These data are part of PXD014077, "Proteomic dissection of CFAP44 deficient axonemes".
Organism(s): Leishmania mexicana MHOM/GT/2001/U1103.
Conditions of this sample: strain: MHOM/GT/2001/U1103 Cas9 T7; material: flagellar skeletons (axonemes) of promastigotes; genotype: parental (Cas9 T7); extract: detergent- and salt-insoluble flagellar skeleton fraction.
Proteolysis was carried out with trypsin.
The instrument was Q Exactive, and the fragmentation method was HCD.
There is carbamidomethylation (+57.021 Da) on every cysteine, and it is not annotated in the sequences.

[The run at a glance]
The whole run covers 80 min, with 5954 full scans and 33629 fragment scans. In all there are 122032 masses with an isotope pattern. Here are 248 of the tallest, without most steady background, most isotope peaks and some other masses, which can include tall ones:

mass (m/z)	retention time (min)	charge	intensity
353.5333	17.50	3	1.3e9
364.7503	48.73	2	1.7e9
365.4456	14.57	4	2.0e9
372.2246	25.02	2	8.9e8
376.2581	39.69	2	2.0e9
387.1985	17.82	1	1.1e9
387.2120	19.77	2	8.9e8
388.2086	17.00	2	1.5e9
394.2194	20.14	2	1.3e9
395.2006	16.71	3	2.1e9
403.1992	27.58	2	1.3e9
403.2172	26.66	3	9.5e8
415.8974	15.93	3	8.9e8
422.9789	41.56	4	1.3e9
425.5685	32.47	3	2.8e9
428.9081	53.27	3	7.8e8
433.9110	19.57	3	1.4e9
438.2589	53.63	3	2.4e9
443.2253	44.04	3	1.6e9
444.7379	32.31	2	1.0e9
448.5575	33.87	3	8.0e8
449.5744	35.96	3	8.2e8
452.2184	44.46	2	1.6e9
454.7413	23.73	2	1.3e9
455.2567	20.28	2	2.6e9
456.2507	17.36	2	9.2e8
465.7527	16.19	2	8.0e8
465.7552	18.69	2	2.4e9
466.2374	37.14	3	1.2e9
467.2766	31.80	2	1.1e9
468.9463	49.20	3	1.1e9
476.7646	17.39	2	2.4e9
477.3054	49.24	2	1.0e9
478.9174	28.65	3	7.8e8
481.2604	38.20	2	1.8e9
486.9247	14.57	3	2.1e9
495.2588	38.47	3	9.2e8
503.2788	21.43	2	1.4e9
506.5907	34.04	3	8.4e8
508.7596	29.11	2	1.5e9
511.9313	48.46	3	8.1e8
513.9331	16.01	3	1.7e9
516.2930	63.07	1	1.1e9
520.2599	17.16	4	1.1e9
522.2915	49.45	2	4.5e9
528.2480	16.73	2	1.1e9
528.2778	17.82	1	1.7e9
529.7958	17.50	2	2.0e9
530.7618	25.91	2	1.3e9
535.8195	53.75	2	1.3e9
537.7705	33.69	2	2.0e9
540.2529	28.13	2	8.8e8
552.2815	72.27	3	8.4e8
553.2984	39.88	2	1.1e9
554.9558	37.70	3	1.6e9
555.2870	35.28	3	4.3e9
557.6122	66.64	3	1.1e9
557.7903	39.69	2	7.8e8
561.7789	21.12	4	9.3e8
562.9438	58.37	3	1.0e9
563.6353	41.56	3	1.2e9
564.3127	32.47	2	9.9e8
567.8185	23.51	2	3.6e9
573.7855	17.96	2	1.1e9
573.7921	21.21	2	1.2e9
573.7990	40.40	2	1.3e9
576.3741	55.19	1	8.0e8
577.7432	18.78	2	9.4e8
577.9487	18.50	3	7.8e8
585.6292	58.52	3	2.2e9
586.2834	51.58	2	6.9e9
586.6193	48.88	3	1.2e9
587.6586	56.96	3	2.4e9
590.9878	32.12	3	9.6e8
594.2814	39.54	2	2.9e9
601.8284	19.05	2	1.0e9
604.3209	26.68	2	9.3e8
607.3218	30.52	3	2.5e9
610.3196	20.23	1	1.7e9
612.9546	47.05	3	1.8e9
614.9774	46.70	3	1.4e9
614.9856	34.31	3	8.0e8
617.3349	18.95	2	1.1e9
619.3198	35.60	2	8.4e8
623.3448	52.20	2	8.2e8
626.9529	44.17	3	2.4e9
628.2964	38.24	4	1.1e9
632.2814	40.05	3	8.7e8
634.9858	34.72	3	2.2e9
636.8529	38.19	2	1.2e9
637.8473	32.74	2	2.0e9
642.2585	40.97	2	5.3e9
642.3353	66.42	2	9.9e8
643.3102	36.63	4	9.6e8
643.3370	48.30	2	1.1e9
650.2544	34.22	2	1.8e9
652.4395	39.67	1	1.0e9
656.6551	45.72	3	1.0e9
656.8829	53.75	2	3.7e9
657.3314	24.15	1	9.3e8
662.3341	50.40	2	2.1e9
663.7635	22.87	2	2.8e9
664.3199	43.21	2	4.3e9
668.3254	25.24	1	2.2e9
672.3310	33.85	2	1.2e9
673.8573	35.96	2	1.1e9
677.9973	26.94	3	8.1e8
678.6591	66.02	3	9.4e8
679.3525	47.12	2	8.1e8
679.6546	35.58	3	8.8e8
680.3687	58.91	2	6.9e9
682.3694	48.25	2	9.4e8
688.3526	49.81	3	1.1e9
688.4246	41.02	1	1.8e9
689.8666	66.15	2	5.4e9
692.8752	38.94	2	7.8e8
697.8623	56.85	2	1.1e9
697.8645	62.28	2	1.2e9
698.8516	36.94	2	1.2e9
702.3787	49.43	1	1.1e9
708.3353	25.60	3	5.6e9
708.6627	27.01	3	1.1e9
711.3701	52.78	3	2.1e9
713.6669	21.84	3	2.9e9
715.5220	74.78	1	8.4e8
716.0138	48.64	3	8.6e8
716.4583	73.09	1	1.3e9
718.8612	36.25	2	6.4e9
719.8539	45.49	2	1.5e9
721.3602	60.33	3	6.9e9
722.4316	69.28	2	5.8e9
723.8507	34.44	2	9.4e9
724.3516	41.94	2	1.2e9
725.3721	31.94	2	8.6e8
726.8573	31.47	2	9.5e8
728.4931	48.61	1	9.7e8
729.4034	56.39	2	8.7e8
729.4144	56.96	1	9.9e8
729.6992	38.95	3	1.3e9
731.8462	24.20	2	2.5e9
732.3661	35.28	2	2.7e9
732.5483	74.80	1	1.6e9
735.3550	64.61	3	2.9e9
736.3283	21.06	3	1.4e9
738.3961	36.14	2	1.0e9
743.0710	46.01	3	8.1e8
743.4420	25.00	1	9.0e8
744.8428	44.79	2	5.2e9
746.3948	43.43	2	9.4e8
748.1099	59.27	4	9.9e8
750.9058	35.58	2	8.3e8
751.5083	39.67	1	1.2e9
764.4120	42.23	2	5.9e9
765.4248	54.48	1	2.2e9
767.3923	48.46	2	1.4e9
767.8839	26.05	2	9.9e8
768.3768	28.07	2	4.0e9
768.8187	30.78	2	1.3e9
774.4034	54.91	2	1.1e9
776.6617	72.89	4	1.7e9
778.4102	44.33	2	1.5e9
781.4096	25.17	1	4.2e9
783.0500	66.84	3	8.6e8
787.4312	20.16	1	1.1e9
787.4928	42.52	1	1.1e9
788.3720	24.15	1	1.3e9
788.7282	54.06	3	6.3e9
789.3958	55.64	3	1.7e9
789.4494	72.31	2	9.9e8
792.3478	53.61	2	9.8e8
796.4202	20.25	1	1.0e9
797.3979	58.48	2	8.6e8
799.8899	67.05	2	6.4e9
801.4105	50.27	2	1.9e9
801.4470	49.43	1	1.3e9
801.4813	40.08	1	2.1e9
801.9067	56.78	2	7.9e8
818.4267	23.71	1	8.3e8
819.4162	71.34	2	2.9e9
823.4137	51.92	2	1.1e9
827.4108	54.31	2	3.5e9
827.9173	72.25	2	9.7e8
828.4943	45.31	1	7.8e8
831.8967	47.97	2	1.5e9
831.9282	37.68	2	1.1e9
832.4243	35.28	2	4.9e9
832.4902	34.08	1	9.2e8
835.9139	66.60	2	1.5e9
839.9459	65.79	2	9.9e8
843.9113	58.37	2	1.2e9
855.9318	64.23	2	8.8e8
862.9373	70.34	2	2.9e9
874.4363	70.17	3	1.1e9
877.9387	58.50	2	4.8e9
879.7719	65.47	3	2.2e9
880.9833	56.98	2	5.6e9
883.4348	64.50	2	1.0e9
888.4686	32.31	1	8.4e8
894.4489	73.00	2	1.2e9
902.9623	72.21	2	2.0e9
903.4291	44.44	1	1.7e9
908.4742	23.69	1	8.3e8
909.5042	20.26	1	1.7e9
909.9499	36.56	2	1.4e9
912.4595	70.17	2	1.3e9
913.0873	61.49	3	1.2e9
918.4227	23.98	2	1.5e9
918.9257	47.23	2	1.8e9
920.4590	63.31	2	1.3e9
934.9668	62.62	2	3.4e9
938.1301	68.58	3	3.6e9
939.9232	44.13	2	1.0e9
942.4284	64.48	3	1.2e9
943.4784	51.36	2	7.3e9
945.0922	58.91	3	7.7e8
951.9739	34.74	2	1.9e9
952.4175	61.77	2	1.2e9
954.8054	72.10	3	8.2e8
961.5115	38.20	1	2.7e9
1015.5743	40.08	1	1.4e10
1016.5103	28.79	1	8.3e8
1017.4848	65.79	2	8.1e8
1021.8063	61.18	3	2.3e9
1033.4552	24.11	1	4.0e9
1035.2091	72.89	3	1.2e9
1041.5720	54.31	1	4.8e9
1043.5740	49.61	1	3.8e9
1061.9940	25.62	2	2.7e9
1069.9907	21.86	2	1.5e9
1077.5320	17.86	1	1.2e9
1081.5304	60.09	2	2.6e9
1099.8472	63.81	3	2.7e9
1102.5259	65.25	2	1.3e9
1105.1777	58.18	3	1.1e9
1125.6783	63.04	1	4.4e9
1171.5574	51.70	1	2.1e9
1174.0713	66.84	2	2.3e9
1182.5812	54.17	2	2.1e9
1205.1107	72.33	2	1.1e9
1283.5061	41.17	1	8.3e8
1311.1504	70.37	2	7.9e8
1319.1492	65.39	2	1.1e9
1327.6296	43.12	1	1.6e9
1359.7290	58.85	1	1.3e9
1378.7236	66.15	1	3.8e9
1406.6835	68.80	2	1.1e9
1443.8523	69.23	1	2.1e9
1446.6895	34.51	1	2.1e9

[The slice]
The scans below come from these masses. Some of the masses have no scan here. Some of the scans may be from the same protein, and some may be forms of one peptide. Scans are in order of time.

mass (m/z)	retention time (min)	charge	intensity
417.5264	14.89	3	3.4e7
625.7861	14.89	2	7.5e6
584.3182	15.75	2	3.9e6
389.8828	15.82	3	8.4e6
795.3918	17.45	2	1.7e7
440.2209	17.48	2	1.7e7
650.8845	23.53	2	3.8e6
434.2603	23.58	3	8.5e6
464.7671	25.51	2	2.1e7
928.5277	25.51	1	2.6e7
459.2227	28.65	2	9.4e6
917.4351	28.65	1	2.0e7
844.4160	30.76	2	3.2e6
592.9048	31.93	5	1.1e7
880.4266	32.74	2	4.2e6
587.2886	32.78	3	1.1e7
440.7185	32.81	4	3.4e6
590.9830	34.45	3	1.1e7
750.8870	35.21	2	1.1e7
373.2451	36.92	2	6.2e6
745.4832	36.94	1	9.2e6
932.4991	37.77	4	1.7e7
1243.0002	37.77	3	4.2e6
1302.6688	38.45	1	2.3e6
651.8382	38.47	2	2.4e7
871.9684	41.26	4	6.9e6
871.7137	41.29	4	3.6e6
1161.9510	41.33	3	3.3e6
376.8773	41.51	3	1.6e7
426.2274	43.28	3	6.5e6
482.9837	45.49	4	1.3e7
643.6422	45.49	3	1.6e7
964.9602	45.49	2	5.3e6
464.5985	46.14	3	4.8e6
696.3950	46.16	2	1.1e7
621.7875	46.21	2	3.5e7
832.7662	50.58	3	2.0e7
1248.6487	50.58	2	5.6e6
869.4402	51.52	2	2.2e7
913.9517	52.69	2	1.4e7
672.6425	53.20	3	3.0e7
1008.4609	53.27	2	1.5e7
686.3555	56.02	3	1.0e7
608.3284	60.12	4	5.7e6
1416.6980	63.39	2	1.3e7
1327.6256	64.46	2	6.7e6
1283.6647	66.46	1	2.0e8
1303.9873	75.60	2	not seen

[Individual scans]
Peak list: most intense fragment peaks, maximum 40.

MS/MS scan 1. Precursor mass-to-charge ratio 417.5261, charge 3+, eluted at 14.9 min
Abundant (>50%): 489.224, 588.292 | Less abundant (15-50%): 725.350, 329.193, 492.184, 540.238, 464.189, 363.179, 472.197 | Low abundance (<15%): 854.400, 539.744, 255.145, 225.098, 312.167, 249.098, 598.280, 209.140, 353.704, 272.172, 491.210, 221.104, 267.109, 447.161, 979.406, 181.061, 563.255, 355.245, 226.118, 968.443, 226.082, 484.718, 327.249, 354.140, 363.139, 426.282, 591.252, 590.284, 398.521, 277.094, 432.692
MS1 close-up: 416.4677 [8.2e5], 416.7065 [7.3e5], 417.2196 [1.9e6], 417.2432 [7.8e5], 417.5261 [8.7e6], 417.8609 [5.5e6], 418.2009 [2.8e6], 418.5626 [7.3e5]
Ion assignments:
272.172,y2
329.193,y3
489.224,y4
588.292,y5
725.350,y6
363.179,y6^2
854.400,y7
968.443,y8
484.718,y8^2
398.521,y10^3
979.406,b9
312.167,y3-NH3
472.197,y4-NH3
539.744,y9-H2O^2
540.238,y9-NH3^2
255.145,a3
226.118,internal PQ
249.098,internal EH-H2O
267.109,internal EH
Possible identities:
1. GPQNEHVCGPR (prob. 90%)
Protein: Cell differentiation protein-like protein (LMXM_33_4550, E9B5N2)

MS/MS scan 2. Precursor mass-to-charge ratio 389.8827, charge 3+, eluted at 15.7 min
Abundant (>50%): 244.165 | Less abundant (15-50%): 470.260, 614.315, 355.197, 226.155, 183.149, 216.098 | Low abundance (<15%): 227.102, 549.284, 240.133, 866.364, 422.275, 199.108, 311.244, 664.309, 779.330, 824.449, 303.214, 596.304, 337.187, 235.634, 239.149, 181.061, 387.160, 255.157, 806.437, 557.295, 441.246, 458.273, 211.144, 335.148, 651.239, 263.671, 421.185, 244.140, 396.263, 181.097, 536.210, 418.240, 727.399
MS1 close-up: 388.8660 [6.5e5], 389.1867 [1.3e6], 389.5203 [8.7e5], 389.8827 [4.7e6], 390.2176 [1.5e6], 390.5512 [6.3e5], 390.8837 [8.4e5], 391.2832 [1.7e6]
Ion assignments:
244.165,y2
470.260,y4
235.634,y4^2
557.295,y5
614.315,y6
727.399,y7
824.449,y8
216.098,b2
441.246,b4
226.155,y2-H2O
355.197,y3-H2O
596.304,y6-H2O
806.437,y8-H2O
183.149,internal PI-CO
199.108,internal PE-CO
211.144,internal PI
227.102,internal PE
396.263,internal KPIG
Possible identities:
1. SQKPIGSPEPK (prob. 99%)
Protein: Uncharacterized protein (LMXM_25_1840, E9AXR6)

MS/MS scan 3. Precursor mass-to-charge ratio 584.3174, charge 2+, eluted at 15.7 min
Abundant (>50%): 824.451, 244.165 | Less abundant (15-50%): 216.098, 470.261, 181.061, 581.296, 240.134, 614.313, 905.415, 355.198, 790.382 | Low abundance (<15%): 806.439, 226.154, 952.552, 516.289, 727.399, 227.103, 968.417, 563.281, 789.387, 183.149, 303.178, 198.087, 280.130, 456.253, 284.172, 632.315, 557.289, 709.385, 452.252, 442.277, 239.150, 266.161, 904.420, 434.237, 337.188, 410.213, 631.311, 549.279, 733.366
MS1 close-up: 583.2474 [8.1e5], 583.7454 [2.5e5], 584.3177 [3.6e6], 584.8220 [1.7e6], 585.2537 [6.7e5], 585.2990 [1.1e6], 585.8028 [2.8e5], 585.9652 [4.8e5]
The same neutral mass as scan 2, at another charge and at about the same time. The peaks in common include that scan's b2, y2, y4, y5, y6, y7 and y8.
Ion assignments:
244.165,y2
470.261,y4
557.289,y5
614.313,y6
727.399,y7
824.451,y8
952.552,y9
216.098,b2
226.154,y2-H2O
355.198,y3-H2O
452.252,y4-H2O
709.385,y7-H2O
806.439,y8-H2O
198.087,b2-H2O
227.103,internal PE
581.296,internal PIGSPE
Possible identities:
1. SQKPIGSPEPK (prob. 90%)
Protein: Uncharacterized protein (LMXM_25_1840, E9AXR6)

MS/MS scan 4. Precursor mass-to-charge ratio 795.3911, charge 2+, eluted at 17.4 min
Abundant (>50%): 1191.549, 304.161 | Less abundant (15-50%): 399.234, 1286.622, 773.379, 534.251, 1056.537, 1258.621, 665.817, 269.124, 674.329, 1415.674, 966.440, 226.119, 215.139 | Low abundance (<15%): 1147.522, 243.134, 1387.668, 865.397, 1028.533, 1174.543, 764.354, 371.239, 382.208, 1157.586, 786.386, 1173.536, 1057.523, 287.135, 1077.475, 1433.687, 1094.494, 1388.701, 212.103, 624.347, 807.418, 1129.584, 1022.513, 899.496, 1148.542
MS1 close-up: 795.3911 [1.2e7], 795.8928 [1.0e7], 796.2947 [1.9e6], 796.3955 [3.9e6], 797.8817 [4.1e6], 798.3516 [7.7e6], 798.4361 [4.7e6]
Ion assignments:
304.161,y2
534.251,y4
865.397,y7
966.440,y8
1094.494,y9
1191.549,y10
674.329,y11^2
243.134,b2
399.234,b3
624.347,b5
1056.537,b9
1157.586,b10
1286.622,b11
1415.674,b12
287.135,y2-NH3
1077.475,y9-NH3
1173.536,y10-H2O
665.817,y11-NH3^2
382.208,b3-NH3
215.139,a2
371.239,a3
1028.533,a9
1129.584,a10
1258.621,a11
1387.668,a12
786.386,p-H2O^2
226.119,internal PQ
Possible identities:
1. LERPQTTTETEER (prob. 99%)
Protein: Uncharacterized protein (LMXM_25_1840, E9AXR6)

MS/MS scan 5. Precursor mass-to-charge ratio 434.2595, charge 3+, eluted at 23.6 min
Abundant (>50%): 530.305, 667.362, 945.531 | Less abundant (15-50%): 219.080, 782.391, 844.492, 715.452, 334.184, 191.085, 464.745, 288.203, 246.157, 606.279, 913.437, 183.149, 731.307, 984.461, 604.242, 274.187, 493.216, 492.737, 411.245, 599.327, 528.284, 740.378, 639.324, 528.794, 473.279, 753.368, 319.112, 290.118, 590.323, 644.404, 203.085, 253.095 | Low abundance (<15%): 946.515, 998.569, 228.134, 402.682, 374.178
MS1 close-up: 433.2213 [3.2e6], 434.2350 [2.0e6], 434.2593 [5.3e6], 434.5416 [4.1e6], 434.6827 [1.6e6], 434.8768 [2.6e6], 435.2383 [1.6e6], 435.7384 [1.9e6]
Ion assignments:
644.404,y5
715.452,y6
844.492,y7
945.531,y8
473.279,y8^2
464.745,b8^2
528.794,y9-NH3^2
Possible identities:
1. KVQTEADRLLK (prob. 99%)
Protein: Uncharacterized protein (LMXM_25_1840, E9AXR6)
Looks chimeric with: VSMAMDHGVQAR, charge 3, m/z 434.54; its peaks: y2 246.157, y5 530.305, y6 667.362, y7 782.391, y8 913.437

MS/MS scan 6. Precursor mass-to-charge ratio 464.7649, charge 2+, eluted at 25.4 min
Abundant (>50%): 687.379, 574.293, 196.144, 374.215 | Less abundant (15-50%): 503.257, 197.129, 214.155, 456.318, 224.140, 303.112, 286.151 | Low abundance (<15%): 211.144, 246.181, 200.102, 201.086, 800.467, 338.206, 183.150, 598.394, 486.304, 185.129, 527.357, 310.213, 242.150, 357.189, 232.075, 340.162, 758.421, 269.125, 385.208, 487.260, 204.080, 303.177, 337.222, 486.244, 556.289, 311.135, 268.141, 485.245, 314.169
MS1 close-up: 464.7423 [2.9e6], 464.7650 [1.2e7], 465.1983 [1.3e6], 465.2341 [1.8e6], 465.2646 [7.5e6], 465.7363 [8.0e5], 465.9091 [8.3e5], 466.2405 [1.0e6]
Ion assignments:
303.177,y2
374.215,y3
503.257,y4
574.293,y5
687.379,y6
800.467,y7
242.150,b2
286.151,y2-NH3
357.189,y3-NH3
485.245,y4-H2O
556.289,y5-H2O
224.140,b2-H2O
337.222,b3-H2O
338.206,b3-NH3
214.155,a2
185.129,internal LA
200.102,internal AQ
201.086,internal AE
314.169,internal LAE
385.208,internal LAEA
Possible identities:
1. QLLAEAQR (prob. 99%)
Protein: Flagellar attachment zone protein 1 conserved domain-containing protein (LMXM_22_1330, E9AVW5)
Looks chimeric with: VACAAPIVK, charge 2, m/z 464.77; its peaks: y2 246.181, y4 456.318, y5 527.357, y6 598.394, y7 758.421

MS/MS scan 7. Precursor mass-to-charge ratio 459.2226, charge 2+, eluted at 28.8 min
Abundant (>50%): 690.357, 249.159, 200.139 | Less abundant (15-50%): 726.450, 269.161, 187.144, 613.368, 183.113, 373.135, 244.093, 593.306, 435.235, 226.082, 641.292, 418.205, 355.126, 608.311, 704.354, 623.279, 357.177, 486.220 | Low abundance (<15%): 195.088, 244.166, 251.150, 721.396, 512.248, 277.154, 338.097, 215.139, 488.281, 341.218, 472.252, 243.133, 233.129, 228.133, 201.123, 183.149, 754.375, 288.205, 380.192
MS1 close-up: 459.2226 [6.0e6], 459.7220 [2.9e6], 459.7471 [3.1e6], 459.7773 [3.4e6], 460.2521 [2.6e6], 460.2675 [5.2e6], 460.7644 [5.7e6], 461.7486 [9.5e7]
Ion assignments:
269.161,y2
512.248,y4
641.292,y5
754.375,y6
277.154,b2
251.150,y2-H2O
380.192,y3-H2O
623.279,y5-H2O
249.159,a2
355.126,internal ENE-H2O
357.177,internal LEN
373.135,internal ENE
486.220,internal LENE
Possible identities:
1. YLENELH (prob. 99%)
Protein: Uncharacterized protein (LMXM_25_1840, E9AXR6)

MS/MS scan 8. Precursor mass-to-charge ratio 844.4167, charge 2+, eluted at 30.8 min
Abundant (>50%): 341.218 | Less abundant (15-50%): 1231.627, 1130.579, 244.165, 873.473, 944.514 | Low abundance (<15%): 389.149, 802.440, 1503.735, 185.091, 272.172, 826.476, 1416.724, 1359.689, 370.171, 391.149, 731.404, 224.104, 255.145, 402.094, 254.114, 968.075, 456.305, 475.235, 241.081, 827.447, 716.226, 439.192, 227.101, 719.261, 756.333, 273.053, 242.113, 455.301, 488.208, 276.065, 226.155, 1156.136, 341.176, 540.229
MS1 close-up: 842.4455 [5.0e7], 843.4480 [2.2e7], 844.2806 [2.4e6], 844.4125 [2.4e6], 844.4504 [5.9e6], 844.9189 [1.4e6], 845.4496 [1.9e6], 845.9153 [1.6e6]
Ion assignments:
272.172,y2
731.404,y7
802.440,y8
873.473,y9
944.514,y10
1130.579,y12
1231.627,y13
1359.689,y15
1503.735,y17
185.091,b2
255.145,y2-NH3
254.114,b3-H2O
439.192,b6-H2O
224.104,internal PSG-H2O
242.113,internal PSG
370.171,internal PSGGA
Possible identities:
1. SPSGGATGEAAASTASLPR (prob. 99%)
Protein: Uncharacterized protein (LMXM_23_0390, E9AW43)

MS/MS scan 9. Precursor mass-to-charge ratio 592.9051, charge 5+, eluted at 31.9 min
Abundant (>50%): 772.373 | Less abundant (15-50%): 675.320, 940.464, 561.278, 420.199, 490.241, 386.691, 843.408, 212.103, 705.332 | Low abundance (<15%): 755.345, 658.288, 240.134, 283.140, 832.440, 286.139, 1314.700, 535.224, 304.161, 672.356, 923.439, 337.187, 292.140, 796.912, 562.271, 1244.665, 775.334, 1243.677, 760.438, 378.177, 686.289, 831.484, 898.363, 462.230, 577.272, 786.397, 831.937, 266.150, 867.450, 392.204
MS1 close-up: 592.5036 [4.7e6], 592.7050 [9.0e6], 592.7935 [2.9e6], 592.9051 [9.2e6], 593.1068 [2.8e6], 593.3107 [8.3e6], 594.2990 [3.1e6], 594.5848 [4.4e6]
Ion assignments:
304.161,y2
490.241,y3
561.278,y4
675.320,y5
772.373,y6
386.691,y6^2
843.408,y7
940.464,y8
286.139,b3
577.272,b6
705.332,b8
658.288,y5-NH3
755.345,y6-NH3
378.177,y6-NH3^2
923.439,y8-NH3
212.103,internal PN
240.134,internal PAA
266.150,internal PPA
283.140,internal APN
292.140,internal PGH
337.187,internal PPAA
420.199,internal PGHGA
Possible identities:
1. VADPGHGAPEEKPKPTPPAAAPAPNAWER isolated at M+2 (prob. 90%)
Protein: Uncharacterized protein (LMXM_25_1840, E9AXR6)

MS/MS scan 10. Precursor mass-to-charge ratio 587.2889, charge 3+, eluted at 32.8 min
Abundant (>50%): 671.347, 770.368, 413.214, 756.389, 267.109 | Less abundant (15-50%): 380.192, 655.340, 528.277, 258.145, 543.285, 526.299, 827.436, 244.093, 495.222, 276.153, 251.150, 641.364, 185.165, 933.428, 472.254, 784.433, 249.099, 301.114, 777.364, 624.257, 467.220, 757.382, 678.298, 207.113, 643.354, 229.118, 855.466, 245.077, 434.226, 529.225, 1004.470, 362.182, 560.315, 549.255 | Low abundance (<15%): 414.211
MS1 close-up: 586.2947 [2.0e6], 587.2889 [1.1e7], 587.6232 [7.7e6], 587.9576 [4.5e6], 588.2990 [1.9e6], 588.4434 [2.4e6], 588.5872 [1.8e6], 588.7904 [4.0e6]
Ion assignments:
276.153,y2
413.214,y3
207.113,y3^2
526.299,y4
655.340,y5
770.368,y6
933.428,y7
467.220,y7^2
1004.470,y8
528.277,b5
641.364,b6
756.389,b7
827.436,b8
414.211,b8^2
258.145,y2-H2O
229.118,internal LD
244.093,internal NE
245.077,internal DE
249.099,internal HE-H2O
251.150,internal LH
267.109,internal HE
301.114,internal NEG
362.182,internal ELH-H2O
380.192,internal ELH
495.222,internal DELH
Possible identities:
1. KVNEGLDAYDELHEK (prob. 99%)
Protein: Uncharacterized protein (LMXM_25_1840, E9AXR6)

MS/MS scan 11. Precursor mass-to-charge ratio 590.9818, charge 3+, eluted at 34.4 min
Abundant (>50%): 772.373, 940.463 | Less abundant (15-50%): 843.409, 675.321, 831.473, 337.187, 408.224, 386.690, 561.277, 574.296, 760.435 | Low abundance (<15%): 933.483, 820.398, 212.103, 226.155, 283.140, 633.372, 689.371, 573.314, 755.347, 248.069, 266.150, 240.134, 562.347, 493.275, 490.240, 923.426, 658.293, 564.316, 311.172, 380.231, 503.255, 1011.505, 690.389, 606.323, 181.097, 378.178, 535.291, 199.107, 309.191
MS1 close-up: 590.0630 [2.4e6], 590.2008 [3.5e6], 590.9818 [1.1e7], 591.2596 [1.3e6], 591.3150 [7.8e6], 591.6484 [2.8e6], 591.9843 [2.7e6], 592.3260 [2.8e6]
Ion assignments:
490.240,y3
561.277,y4
675.321,y5
772.373,y6
386.690,y6^2
843.409,y7
940.463,y8
1011.505,y9
226.155,b2
760.435,b8
831.473,b9
658.293,y5-NH3
755.347,y6-NH3
378.178,y6-NH3^2
181.097,internal PT-H2O
199.107,internal PT
212.103,internal PN
240.134,internal PAA
266.150,internal PPA
283.140,internal APN
311.172,internal PAAA
337.187,internal PPAA
408.224,internal PPAAA
535.291,internal PTPPAA
Possible identities:
1. PKPTPPAAAPAPNAWER (prob. 99%)
Protein: Uncharacterized protein (LMXM_25_1840, E9AXR6)

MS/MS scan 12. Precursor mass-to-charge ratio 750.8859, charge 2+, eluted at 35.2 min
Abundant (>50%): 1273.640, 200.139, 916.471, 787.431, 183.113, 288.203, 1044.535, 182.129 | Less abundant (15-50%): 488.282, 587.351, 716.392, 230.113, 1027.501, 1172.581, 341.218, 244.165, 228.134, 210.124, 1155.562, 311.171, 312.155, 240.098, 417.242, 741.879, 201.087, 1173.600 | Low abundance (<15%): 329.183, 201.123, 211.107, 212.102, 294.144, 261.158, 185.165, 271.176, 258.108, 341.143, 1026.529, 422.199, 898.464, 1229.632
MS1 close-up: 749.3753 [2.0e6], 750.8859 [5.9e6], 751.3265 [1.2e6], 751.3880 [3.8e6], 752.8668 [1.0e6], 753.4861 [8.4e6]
Ion assignments:
288.203,y2
417.242,y3
488.282,y4
587.351,y5
716.392,y6
787.431,y7
916.471,y8
1044.535,y9
1172.581,y10
1273.640,y11
228.134,b2
329.183,b3
271.176,y2-NH3
898.464,y8-H2O
1026.529,y9-H2O
1027.501,y9-NH3
1155.562,y10-NH3
210.124,b2-H2O
211.107,b2-NH3
311.171,b3-H2O
312.155,b3-NH3
200.139,a2
741.879,p-H2O^2
183.113,internal VT-H2O
201.087,internal EA
201.123,internal VT
212.102,internal TQ-H2O
230.113,internal TQ
240.098,internal QE-H2O
258.108,internal QE
Possible identities:
1. QVTQQEAEVAELR (prob. 99%)
Protein: Flagellar attachment zone protein 1 conserved domain-containing protein (LMXM_22_1330, E9AVW5)

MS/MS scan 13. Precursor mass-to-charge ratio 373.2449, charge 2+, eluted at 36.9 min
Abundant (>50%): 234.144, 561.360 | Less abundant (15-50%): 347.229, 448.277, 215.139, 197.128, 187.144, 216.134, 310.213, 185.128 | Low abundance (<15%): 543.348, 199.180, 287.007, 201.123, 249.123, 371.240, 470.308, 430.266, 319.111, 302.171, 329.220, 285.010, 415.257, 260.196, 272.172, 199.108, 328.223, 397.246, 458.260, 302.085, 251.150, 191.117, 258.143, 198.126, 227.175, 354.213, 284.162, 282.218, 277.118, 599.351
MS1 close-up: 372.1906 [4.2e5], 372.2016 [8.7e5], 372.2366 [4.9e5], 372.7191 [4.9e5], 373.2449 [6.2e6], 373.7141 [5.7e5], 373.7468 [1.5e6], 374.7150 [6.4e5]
Ion assignments:
234.144,y2
347.229,y3
448.277,y4
561.360,y5
185.128,b2
216.134,y2-H2O
329.220,y3-H2O
430.266,y4-H2O
543.348,y5-H2O
187.144,internal LT-CO
197.128,internal LT-H2O
199.180,internal IL-CO
201.123,internal LS
215.139,internal LT
227.175,internal IL
284.162,internal TLS-H2O
302.171,internal TLS
310.213,internal ILT-H2O
328.223,internal ILT
415.257,internal LTLS
Possible identities:
1. AILTLSK (prob. 98%)
Protein: Cell differentiation protein-like protein (LMXM_33_4550, E9B5N2)

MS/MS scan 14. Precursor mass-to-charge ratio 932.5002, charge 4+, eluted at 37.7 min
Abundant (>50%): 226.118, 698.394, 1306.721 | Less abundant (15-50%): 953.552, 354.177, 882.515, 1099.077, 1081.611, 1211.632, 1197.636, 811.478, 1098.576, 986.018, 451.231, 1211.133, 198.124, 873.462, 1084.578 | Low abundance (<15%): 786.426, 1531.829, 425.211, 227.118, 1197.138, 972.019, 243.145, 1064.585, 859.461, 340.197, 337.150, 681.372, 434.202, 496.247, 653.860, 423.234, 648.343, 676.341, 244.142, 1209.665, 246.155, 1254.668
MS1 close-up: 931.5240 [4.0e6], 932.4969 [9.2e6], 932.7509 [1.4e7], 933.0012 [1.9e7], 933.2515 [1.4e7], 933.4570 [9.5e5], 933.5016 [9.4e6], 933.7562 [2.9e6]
Ion assignments:
246.155,y2
698.394,y6
811.478,y7
882.515,y8
953.552,y9
1081.611,y10
1209.665,y11
1306.721,y12
653.860,y12^2
1531.829,y14
244.142,b2
786.426,b7
873.462,b15^2
986.018,b17^2
1098.576,b19^2
1211.133,b21^2
681.372,y6-NH3
1064.585,y10-NH3
198.124,internal QP-CO
226.118,internal QP
354.177,internal QPQ
425.211,internal AQPQ
451.231,internal PPQQ
496.247,internal PQQAA
676.341,internal PPQQPQ
1099.077,b19^2 13C
1211.632,b21^2 13C
Possible identities:
1. SRFPVAQPQQRPPQQPQPQPQPQQAALPQQVAR (prob. 90%)
Protein: Cell differentiation protein-like protein (LMXM_33_4550, E9B5N2)

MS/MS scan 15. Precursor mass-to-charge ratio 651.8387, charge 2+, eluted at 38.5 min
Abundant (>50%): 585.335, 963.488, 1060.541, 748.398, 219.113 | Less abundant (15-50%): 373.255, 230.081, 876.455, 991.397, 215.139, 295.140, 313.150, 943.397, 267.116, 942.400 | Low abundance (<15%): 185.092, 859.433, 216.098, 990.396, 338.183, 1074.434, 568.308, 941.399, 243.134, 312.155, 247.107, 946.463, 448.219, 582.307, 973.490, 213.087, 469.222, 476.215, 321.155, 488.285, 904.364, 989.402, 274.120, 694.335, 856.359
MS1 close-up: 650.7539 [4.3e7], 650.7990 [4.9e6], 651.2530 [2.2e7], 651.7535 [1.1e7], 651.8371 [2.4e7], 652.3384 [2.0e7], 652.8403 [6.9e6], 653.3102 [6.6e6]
Ion assignments:
373.255,y3
488.285,y4
585.335,y5
748.398,y6
876.455,y7
963.488,y8
1060.541,y9
243.134,b2
568.308,y5-NH3
859.433,y7-NH3
946.463,y8-NH3
215.139,a2
185.092,internal PS
213.087,internal PD
216.098,internal SQ
295.140,internal PSQ-H2O
312.155,internal PDV
313.150,internal PSQ
476.215,internal PSQY
Possible identities:
1. LEPSQYPDVVR (prob. 99%)
Protein: Cell differentiation protein-like protein (LMXM_33_4550, E9B5N2)

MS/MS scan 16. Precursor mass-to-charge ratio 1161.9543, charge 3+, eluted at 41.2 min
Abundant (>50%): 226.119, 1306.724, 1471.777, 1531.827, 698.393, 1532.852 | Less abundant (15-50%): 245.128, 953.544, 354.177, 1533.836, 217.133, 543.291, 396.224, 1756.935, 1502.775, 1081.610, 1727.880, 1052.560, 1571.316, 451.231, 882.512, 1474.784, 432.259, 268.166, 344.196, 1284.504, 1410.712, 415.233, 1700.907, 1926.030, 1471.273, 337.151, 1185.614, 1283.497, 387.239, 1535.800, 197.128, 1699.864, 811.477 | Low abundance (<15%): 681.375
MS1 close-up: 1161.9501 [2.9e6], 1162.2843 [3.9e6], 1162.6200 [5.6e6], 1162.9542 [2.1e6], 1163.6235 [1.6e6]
Compared with scan 14, the neutral mass is about 243.13 Da lighter. Shared peaks include that scan's y6, y7, y8, y9, y10, y12 and y14. Moved by the same mass: scan 14's b7 to 543.291 (b5 here).
Ion assignments:
698.393,y6
811.477,y7
882.512,y8
953.544,y9
1081.610,y10
1306.724,y12
1531.827,y14
1756.935,y16
1471.273,y26^2
245.128,b2
344.196,b3
415.233,b4
543.291,b5
1052.560,b9
1502.775,b13
1727.880,b15
217.133,a2
387.239,a4
1474.784,a13
197.128,internal PV
226.119,internal QP
268.166,internal PVA
354.177,internal QPQ
396.224,internal PVAQ
451.231,internal PPQQ
Possible identities:
1. FPVAQPQQRPPQQPQPQPQPQQAALPQQVAR (prob. 90%)
Protein: Cell differentiation protein-like protein (LMXM_33_4550, E9B5N2)

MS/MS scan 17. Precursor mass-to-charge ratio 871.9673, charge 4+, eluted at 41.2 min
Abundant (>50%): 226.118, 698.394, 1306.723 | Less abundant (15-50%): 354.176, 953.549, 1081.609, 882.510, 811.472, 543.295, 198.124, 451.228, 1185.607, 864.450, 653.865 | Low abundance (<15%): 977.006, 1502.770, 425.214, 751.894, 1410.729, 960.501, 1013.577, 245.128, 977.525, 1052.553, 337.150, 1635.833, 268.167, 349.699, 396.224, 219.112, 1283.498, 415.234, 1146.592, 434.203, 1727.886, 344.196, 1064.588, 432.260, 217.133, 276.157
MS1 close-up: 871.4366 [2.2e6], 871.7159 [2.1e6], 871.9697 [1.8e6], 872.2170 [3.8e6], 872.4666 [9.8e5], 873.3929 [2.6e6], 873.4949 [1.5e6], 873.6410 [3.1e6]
Ion assignments:
698.394,y6
349.699,y6^2
811.472,y7
882.510,y8
953.549,y9
1081.609,y10
1306.723,y12
653.865,y12^2
245.128,b2
344.196,b3
415.234,b4
543.295,b5
1052.553,b9
1502.770,b13
751.894,b13^2
1727.886,b15
864.450,b15^2
977.006,b17^2
1064.588,y10-NH3
217.133,a2
198.124,internal QP-CO
226.118,internal QP
268.167,internal PVA
354.176,internal QPQ
396.224,internal PVAQ
425.214,internal AQPQ
451.228,internal PPQQ
Possible identities:
1. FPVAQPQQRPPQQPQPQPQPQQAALPQQVAR isolated at M+1 (prob. 90%)
Protein: Cell differentiation protein-like protein (LMXM_33_4550, E9B5N2)

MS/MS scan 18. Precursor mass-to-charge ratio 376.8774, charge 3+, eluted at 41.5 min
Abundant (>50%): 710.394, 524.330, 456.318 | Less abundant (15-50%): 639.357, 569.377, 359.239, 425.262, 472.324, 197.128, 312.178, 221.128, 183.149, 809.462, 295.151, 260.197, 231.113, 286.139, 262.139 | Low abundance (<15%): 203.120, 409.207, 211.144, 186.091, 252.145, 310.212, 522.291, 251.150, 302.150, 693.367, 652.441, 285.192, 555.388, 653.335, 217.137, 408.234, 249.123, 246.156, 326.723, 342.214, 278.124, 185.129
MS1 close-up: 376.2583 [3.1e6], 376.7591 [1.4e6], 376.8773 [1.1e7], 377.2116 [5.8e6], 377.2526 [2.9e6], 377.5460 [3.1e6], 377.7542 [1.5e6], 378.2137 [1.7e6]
Ion assignments:
312.178,y2
425.262,y3
524.330,y4
639.357,y5
710.394,y6
809.462,y7
249.123,b2
295.151,y2-NH3
408.234,y3-NH3
693.367,y6-NH3
231.113,b2-H2O
302.150,b3-H2O
221.128,a2
251.150,internal LH
286.139,internal VAD
Possible identities:
1. FTAVADVLHR (prob. 99%)
Protein: Cell differentiation protein-like protein (LMXM_33_4550, E9B5N2)

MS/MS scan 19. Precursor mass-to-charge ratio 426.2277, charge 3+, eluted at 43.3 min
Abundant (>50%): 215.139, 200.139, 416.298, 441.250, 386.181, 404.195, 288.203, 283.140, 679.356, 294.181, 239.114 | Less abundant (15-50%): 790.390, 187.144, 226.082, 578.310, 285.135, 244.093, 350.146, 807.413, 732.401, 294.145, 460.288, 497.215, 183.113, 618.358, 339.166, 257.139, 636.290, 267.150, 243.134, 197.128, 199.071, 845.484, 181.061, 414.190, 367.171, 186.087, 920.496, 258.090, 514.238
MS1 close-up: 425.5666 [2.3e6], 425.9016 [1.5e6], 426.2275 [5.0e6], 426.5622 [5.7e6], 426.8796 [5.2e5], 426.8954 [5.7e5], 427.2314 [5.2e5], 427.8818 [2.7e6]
Ion assignments:
294.181,y2
441.250,y3
578.310,y4
679.356,y5
807.413,y6
920.496,y7
243.134,b2
790.390,y6-NH3
339.166,b3-H2O
215.139,a2
367.171,internal QTH
386.181,internal THF
514.238,internal QTHF
Possible identities:
1. LENLQTHFFK (prob. 99%)
Protein: Uncharacterized protein (LMXM_25_1840, E9AXR6)

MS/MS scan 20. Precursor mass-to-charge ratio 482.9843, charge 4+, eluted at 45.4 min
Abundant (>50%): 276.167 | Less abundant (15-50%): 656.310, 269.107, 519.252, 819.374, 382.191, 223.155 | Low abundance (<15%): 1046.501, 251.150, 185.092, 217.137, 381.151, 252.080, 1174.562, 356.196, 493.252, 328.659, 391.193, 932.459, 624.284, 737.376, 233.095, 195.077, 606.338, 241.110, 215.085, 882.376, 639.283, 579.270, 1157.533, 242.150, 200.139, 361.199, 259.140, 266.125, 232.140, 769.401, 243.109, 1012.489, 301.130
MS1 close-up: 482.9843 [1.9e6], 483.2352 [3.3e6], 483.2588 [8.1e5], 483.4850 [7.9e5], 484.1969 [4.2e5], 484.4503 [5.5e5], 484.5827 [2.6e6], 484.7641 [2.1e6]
Ion assignments:
276.167,y2
391.193,y3
519.252,y4
656.310,y5
328.659,y5^2
819.374,y6
932.459,y7
1046.501,y8
1174.562,y9
259.140,y2-NH3
639.283,y5-NH3
1157.533,y9-NH3
579.270,y9-NH3^2
233.095,a2
223.155,internal HI-CO
241.110,internal MH-CO
242.150,internal IQ
243.109,internal QN
251.150,internal HI
266.125,internal HQ
269.107,internal MH
301.130,internal YH
381.151,internal HQD
382.191,internal LMH
493.252,internal HIQN
Possible identities:
1. EMLMHIQNLYHQDTR (prob. 99%)
Protein: Cell differentiation protein-like protein (LMXM_33_4550, E9B5N2)

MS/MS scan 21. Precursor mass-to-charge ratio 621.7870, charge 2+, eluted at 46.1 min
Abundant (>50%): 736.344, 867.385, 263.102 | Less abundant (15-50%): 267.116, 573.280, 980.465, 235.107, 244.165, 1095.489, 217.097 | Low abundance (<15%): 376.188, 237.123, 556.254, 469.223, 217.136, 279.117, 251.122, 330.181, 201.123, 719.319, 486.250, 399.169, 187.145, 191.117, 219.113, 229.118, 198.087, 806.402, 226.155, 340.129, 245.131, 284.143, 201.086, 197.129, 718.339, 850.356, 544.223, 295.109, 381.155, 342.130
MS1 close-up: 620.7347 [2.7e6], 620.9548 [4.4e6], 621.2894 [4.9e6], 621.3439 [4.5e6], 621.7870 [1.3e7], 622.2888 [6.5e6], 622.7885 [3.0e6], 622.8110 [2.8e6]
Ion assignments: none
Possible identities: no peptide assigned

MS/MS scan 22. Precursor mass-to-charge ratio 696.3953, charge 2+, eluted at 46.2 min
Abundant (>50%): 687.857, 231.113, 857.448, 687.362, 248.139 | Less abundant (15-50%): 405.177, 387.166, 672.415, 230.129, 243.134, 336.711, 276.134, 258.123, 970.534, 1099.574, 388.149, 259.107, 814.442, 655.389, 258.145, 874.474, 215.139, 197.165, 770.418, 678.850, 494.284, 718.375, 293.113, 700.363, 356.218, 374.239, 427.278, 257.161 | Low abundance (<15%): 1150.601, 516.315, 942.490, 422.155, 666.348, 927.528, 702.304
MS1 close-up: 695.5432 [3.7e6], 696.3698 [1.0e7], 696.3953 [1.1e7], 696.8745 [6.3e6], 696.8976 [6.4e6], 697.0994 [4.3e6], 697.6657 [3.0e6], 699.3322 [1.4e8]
Ion assignments:
374.239,y3
666.348,y5
1150.601,y9
257.161,y2-H2O
258.145,y2-NH3
Possible identities:
1. KIELLEYEVQK (prob. 90%)
Protein: Uncharacterized protein (LMXM_25_1840, E9AXR6)

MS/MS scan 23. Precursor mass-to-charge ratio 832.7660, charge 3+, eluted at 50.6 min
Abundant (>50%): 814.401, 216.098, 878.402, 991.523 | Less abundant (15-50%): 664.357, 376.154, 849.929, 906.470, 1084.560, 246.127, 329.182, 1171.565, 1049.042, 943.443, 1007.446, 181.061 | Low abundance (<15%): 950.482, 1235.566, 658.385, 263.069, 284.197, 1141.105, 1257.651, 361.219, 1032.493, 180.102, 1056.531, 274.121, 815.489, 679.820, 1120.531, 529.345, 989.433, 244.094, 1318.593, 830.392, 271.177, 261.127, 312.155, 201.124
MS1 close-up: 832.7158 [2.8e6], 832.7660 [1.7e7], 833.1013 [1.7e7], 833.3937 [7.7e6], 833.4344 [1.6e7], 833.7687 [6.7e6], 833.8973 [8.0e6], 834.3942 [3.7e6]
Ion assignments:
529.345,y4
658.385,y5
664.357,y11^2
849.929,y15^2
906.470,y16^2
991.523,y18^2
1049.042,y19^2
1084.560,y20^2
1141.105,y21^2
216.098,b2
329.182,b3
271.177,y2-NH3
312.155,b3-NH3
244.094,internal QD
284.197,internal GIL
Possible identities:
1. SQIADGILGAQDQGARQEEQILR (prob. 90%)
Protein: ODAD1 central coiled coil region domain-containing protein (LMXM_31_2900, E9B370)

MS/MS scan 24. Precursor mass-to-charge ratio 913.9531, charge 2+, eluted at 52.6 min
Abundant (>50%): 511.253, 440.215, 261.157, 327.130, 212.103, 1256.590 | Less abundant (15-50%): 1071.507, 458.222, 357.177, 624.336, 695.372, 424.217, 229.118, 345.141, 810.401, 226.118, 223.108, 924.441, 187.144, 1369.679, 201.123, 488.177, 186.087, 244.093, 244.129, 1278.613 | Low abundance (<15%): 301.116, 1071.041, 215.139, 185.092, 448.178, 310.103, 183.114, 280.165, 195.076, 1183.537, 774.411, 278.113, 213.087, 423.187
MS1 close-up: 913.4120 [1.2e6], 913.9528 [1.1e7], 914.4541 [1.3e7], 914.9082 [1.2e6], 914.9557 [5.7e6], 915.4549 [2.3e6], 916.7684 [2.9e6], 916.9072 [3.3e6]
Ion assignments:
261.157,y2
424.217,y3
511.253,y4
624.336,y5
695.372,y6
810.401,y7
924.441,y8
1071.507,y9
1256.590,y11
1369.679,y12
229.118,b2
357.177,b3
458.222,b4
244.129,y2-NH3
440.215,b4-H2O
201.123,a2
186.087,internal GQ
187.144,internal TL-CO
215.139,internal TL
244.093,internal DQ
278.113,internal YN
301.116,internal NDA
327.130,internal DQT-H2O
345.141,internal DQT
Possible identities:
1. LDQTLGQFNDALSYNK (prob. 99%)
Protein: ODAD1 central coiled coil region domain-containing protein (LMXM_31_2900, E9B370)

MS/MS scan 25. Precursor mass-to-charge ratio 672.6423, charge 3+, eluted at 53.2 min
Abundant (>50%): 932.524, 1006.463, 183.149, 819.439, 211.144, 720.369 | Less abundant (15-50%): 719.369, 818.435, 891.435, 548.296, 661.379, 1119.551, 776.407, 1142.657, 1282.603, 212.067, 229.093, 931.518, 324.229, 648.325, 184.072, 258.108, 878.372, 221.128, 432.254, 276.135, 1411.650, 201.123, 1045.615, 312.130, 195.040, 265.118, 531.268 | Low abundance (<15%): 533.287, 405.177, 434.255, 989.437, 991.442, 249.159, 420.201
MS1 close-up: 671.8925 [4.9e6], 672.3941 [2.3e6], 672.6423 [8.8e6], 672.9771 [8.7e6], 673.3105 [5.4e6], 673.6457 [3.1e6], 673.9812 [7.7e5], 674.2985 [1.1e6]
Ion assignments:
434.255,y3
548.296,y4
661.379,y5
776.407,y6
891.435,y7
1006.463,y8
1119.551,y9
1282.603,y10
1411.650,y11
229.093,b2
531.268,y4-NH3
989.437,y8-NH3
212.067,b2-NH3
312.130,b3-H2O
405.177,internal FQE
Possible identities:
1. NNTFQEYLDDDINMRK (prob. 99%)
Protein: Cell differentiation protein-like protein (LMXM_33_4550, E9B5N2)
Looks chimeric with: VTPILVATDVASR, charge 2, m/z 671.39; its peaks: b2 201.123, y4 432.254, y7 719.369, y8 818.435, y9 931.518

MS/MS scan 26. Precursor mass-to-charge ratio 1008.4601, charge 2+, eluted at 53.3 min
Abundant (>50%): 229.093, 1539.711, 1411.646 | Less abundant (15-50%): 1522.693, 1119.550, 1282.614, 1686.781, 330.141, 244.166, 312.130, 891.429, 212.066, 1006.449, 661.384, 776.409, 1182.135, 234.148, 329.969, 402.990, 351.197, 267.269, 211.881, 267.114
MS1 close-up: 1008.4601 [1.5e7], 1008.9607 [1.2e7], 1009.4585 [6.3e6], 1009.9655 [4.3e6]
Same neutral mass as scan 25, at another charge and at about the same time. Shared peaks include that scan's b2, y5, y6, y7, y8, y9, y10 and y11.
Ion assignments:
661.384,y5
776.409,y6
891.429,y7
1006.449,y8
1119.550,y9
1282.614,y10
1411.646,y11
1539.711,y12
1686.781,y13
229.093,b2
330.141,b3
1522.693,y12-NH3
212.066,b2-NH3
312.130,b3-H2O
Possible identities:
1. NNTFQEYLDDDINMRK (prob. 99%)
Protein: Cell differentiation protein-like protein (LMXM_33_4550, E9B5N2)

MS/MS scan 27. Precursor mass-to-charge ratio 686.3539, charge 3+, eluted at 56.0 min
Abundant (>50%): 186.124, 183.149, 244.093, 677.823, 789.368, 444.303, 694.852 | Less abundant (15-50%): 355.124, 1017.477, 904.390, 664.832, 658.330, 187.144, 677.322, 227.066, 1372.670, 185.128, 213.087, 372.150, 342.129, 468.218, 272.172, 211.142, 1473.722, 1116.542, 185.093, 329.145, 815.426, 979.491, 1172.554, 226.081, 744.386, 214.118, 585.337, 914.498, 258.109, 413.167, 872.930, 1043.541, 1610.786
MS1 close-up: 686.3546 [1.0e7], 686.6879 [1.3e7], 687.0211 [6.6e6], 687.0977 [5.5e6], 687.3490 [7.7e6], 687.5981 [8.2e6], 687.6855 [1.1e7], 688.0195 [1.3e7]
Ion assignments:
444.303,y3
694.852,y12^2
815.426,y14^2
872.930,y15^2
185.128,b2
744.386,y6-NH3
979.491,b9-H2O
Possible identities:
1. ALQDQIAEQEAVMADLRR (prob. 90%)
Protein: Flagellar attachment zone protein 1 conserved domain-containing protein (LMXM_22_1330, E9AVW5)

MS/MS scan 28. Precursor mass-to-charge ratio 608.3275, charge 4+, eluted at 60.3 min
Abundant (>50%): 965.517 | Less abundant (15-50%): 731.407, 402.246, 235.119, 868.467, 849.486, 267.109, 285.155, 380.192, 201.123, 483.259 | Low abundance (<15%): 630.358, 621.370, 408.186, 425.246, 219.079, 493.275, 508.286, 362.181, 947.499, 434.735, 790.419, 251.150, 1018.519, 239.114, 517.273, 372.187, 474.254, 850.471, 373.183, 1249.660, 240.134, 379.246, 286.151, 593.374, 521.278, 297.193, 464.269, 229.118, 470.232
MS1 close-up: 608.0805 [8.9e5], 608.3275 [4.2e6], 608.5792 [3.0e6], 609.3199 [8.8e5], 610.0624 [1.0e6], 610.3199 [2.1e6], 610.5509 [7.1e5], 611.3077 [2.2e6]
Ion assignments:
402.246,y3
517.273,y4
630.358,y5
731.407,y6
868.467,y7
434.735,y7^2
965.517,y8
483.259,y8^2
1249.660,y11
379.246,b3
508.286,b4
621.370,b5
849.486,b7
425.246,b7^2
521.278,b14^3
286.151,y2-NH3
947.499,y8-H2O
474.254,y8-H2O^2
593.374,a5
201.123,internal SL
219.079,internal MS
229.118,internal LD
235.119,internal PH
239.114,internal HT
251.150,internal IH
267.109,internal HE
285.155,internal LGN
362.181,internal IHE-H2O
372.187,internal SLGN
380.192,internal IHE
493.275,internal IHEL
Possible identities:
1. KIHELLDMSLGNLPHTLDVQR isolated at M+1 (prob. 70%)
2. KIHELLDMSLGN(deam)LPHTLDVQR (prob. 25%)
Protein: Uncharacterized protein (LMXM_25_1840, E9AXR6)

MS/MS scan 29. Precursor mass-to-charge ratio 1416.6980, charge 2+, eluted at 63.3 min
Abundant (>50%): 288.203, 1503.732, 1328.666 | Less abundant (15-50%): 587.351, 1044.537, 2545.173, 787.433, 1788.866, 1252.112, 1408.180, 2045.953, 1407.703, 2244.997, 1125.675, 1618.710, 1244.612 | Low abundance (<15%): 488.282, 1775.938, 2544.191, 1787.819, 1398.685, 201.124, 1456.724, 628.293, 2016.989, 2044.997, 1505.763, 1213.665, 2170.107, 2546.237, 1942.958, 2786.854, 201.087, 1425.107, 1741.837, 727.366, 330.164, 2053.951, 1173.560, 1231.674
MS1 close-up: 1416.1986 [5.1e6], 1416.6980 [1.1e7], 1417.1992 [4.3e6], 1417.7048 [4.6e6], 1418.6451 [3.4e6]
Ion assignments:
288.203,y2
488.282,y4
587.351,y5
787.433,y7
1044.537,y9
1173.560,y10
1244.612,y11
1503.732,y13
1618.710,y14
201.124,b2
330.164,b3
1213.665,b12
1328.666,b13
1456.724,b14
2044.997,b19
2244.997,b21
2544.191,b24
628.293,b7-H2O
727.366,b8-H2O
1407.703,p-NH3^2
201.087,internal AE
2545.173,b24 13C
Possible identities:
1. SLESGATVQALRDQMAEQEAEVAELR isolated at M+1 (prob. 80%)
2. SLESGATVQALRDQ(deam)MAEQEAEVAELR (prob. 5%)
Protein: Flagellar attachment zone protein 1 conserved domain-containing protein (LMXM_22_1330, E9AVW5)

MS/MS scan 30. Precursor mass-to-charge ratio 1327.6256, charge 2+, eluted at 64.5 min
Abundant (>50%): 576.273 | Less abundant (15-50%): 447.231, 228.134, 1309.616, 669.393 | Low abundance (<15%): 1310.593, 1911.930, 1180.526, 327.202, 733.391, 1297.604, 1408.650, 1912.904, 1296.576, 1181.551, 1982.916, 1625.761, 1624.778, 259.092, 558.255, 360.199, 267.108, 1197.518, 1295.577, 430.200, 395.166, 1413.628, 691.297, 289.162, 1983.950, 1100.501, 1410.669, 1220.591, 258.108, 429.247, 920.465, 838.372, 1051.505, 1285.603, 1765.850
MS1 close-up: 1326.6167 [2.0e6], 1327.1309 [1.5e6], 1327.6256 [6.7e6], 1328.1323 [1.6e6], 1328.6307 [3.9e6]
Ion assignments:
920.465,y8
1051.505,y9
1295.577,y11
1408.650,y12
1296.576,y11 13C
Possible identities:
1. GLEEELAGTESKLDEMNSATMQLR isolated at M+2 (prob. 50%)
2. GLEEELAGTESKLDEMN(deam)SATMQLR isolated at M+1 (prob. 5%)
Protein: ODAD1 central coiled coil region domain-containing protein (LMXM_31_2900, E9B370), if the peptide is right

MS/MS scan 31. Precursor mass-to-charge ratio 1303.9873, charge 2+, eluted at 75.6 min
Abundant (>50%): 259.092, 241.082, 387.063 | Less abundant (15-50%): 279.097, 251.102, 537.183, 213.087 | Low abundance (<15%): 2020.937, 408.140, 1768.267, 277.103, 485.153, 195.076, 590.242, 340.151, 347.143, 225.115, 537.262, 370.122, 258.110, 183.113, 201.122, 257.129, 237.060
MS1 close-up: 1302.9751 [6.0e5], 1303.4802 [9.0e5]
Ion assignments: none
Possible identities: unidentified

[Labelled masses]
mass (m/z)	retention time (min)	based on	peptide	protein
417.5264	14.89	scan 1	GPQNEHVCGPR	Cell differentiation protein-like protein (E9B5N2)
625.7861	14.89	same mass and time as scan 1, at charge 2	GPQNEHVCGPR	Cell differentiation protein-like protein (E9B5N2)
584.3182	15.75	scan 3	SQKPIGSPEPK	Uncharacterized protein (E9AXR6)
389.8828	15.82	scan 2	SQKPIGSPEPK	Uncharacterized protein (E9AXR6)
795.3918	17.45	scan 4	LERPQTTTETEER	Uncharacterized protein (E9AXR6)
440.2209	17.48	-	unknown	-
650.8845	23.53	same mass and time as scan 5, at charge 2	KVQTEADRLLK	Uncharacterized protein (E9AXR6)
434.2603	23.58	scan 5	KVQTEADRLLK	Uncharacterized protein (E9AXR6)
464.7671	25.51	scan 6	QLLAEAQR	Flagellar attachment zone protein 1 conserved domain-containing protein (E9AVW5)
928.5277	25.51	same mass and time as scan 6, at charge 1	QLLAEAQR	Flagellar attachment zone protein 1 conserved domain-containing protein (E9AVW5)
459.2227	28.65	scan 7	YLENELH	Uncharacterized protein (E9AXR6)
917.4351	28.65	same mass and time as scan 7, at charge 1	YLENELH	Uncharacterized protein (E9AXR6)
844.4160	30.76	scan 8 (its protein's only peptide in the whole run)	SPSGGATGEAAASTASLPR	Uncharacterized protein (E9AW43) (rests on one peptide)
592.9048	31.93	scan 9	VADPGHGAPEEKPKPTPPAAAPAPNAWER isolated at M+2	Uncharacterized protein (E9AXR6)
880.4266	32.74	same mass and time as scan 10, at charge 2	KVNEGLDAYDELHEK	Uncharacterized protein (E9AXR6)
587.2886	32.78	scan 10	KVNEGLDAYDELHEK	Uncharacterized protein (E9AXR6)
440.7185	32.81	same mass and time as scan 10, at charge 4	KVNEGLDAYDELHEK	Uncharacterized protein (E9AXR6)
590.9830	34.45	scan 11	PKPTPPAAAPAPNAWER	Uncharacterized protein (E9AXR6)
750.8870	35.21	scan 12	QVTQQEAEVAELR	Flagellar attachment zone protein 1 conserved domain-containing protein (E9AVW5)
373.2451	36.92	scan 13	AILTLSK	Cell differentiation protein-like protein (E9B5N2)
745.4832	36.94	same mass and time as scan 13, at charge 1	AILTLSK	Cell differentiation protein-like protein (E9B5N2)
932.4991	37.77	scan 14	SRFPVAQPQQRPPQQPQPQPQPQQAALPQQVAR	Cell differentiation protein-like protein (E9B5N2)
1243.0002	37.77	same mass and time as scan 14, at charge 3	SRFPVAQPQQRPPQQPQPQPQPQQAALPQQVAR	Cell differentiation protein-like protein (E9B5N2)
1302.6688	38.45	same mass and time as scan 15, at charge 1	LEPSQYPDVVR	Cell differentiation protein-like protein (E9B5N2)
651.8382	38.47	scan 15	LEPSQYPDVVR	Cell differentiation protein-like protein (E9B5N2)
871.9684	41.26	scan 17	FPVAQPQQRPPQQPQPQPQPQQAALPQQVAR isolated at M+1	Cell differentiation protein-like protein (E9B5N2)
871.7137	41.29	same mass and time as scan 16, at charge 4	FPVAQPQQRPPQQPQPQPQPQQAALPQQVAR	Cell differentiation protein-like protein (E9B5N2)
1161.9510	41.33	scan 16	FPVAQPQQRPPQQPQPQPQPQQAALPQQVAR	Cell differentiation protein-like protein (E9B5N2)
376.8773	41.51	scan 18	FTAVADVLHR	Cell differentiation protein-like protein (E9B5N2)
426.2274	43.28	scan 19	LENLQTHFFK	Uncharacterized protein (E9AXR6)
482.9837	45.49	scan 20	EMLMHIQNLYHQDTR	Cell differentiation protein-like protein (E9B5N2)
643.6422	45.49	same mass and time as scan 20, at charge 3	EMLMHIQNLYHQDTR	Cell differentiation protein-like protein (E9B5N2)
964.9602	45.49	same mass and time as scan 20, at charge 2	EMLMHIQNLYHQDTR	Cell differentiation protein-like protein (E9B5N2)
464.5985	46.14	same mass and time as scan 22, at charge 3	KIELLEYEVQK	Uncharacterized protein (E9AXR6)
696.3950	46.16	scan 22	KIELLEYEVQK	Uncharacterized protein (E9AXR6)
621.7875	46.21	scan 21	unknown	-
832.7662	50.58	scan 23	SQIADGILGAQDQGARQEEQILR	ODAD1 central coiled coil region domain-containing protein (E9B370)
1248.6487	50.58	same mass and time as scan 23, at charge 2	SQIADGILGAQDQGARQEEQILR	ODAD1 central coiled coil region domain-containing protein (E9B370)
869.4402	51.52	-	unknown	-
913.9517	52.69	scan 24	LDQTLGQFNDALSYNK	ODAD1 central coiled coil region domain-containing protein (E9B370)
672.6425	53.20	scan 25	NNTFQEYLDDDINMRK	Cell differentiation protein-like protein (E9B5N2)
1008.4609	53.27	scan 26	NNTFQEYLDDDINMRK	Cell differentiation protein-like protein (E9B5N2)
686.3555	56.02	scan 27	ALQDQIAEQEAVMADLRR	Flagellar attachment zone protein 1 conserved domain-containing protein (E9AVW5)
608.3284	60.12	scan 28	KIHELLDMSLGNLPHTLDVQR isolated at M+1 (uncertain)	Uncharacterized protein (E9AXR6)
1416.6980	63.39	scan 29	SLESGATVQALRDQMAEQEAEVAELR isolated at M+1 (uncertain)	Flagellar attachment zone protein 1 conserved domain-containing protein (E9AVW5)
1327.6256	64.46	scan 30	GLEEELAGTESKLDEMNSATMQLR isolated at M+2 (only a guess)	ODAD1 central coiled coil region domain-containing protein (E9B370), if the peptide is right
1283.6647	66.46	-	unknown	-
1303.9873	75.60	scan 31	unknown	-

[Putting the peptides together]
- Scans 1, 13, 14, 15, 16, 17, 18, 20, 25 and 26: 8 peptides of Cell differentiation protein-like protein (LMXM_33_4550, E9B5N2). These scans cover residues 33-91, 94-100, 263-272, 278-288 and 320-335 of its 360 residues.
- Scans 2, 3, 4, 5, 7, 9, 10, 11, 19, 22 and 28: 10 peptides of Uncharacterized protein (LMXM_25_1840, E9AXR6). These scans cover residues 6-31, 134-144, 167-176, 374-384, 388-416, 507-527, 603-615 and 641-647 of its 647 residues.
- Scans 6, 12, 27 and 29: 4 peptides of Flagellar attachment zone protein 1 conserved domain-containing protein (LMXM_22_1330, E9AVW5). These scans cover residues 454-492 and 753-778 of its 3850 residues.
- Scans 23 and 24: 2 peptides of ODAD1 central coiled coil region domain-containing protein (LMXM_31_2900, E9B370). These scans cover residues 19-41 and 135-150 of its 618 residues. Scan 30 may belong here too.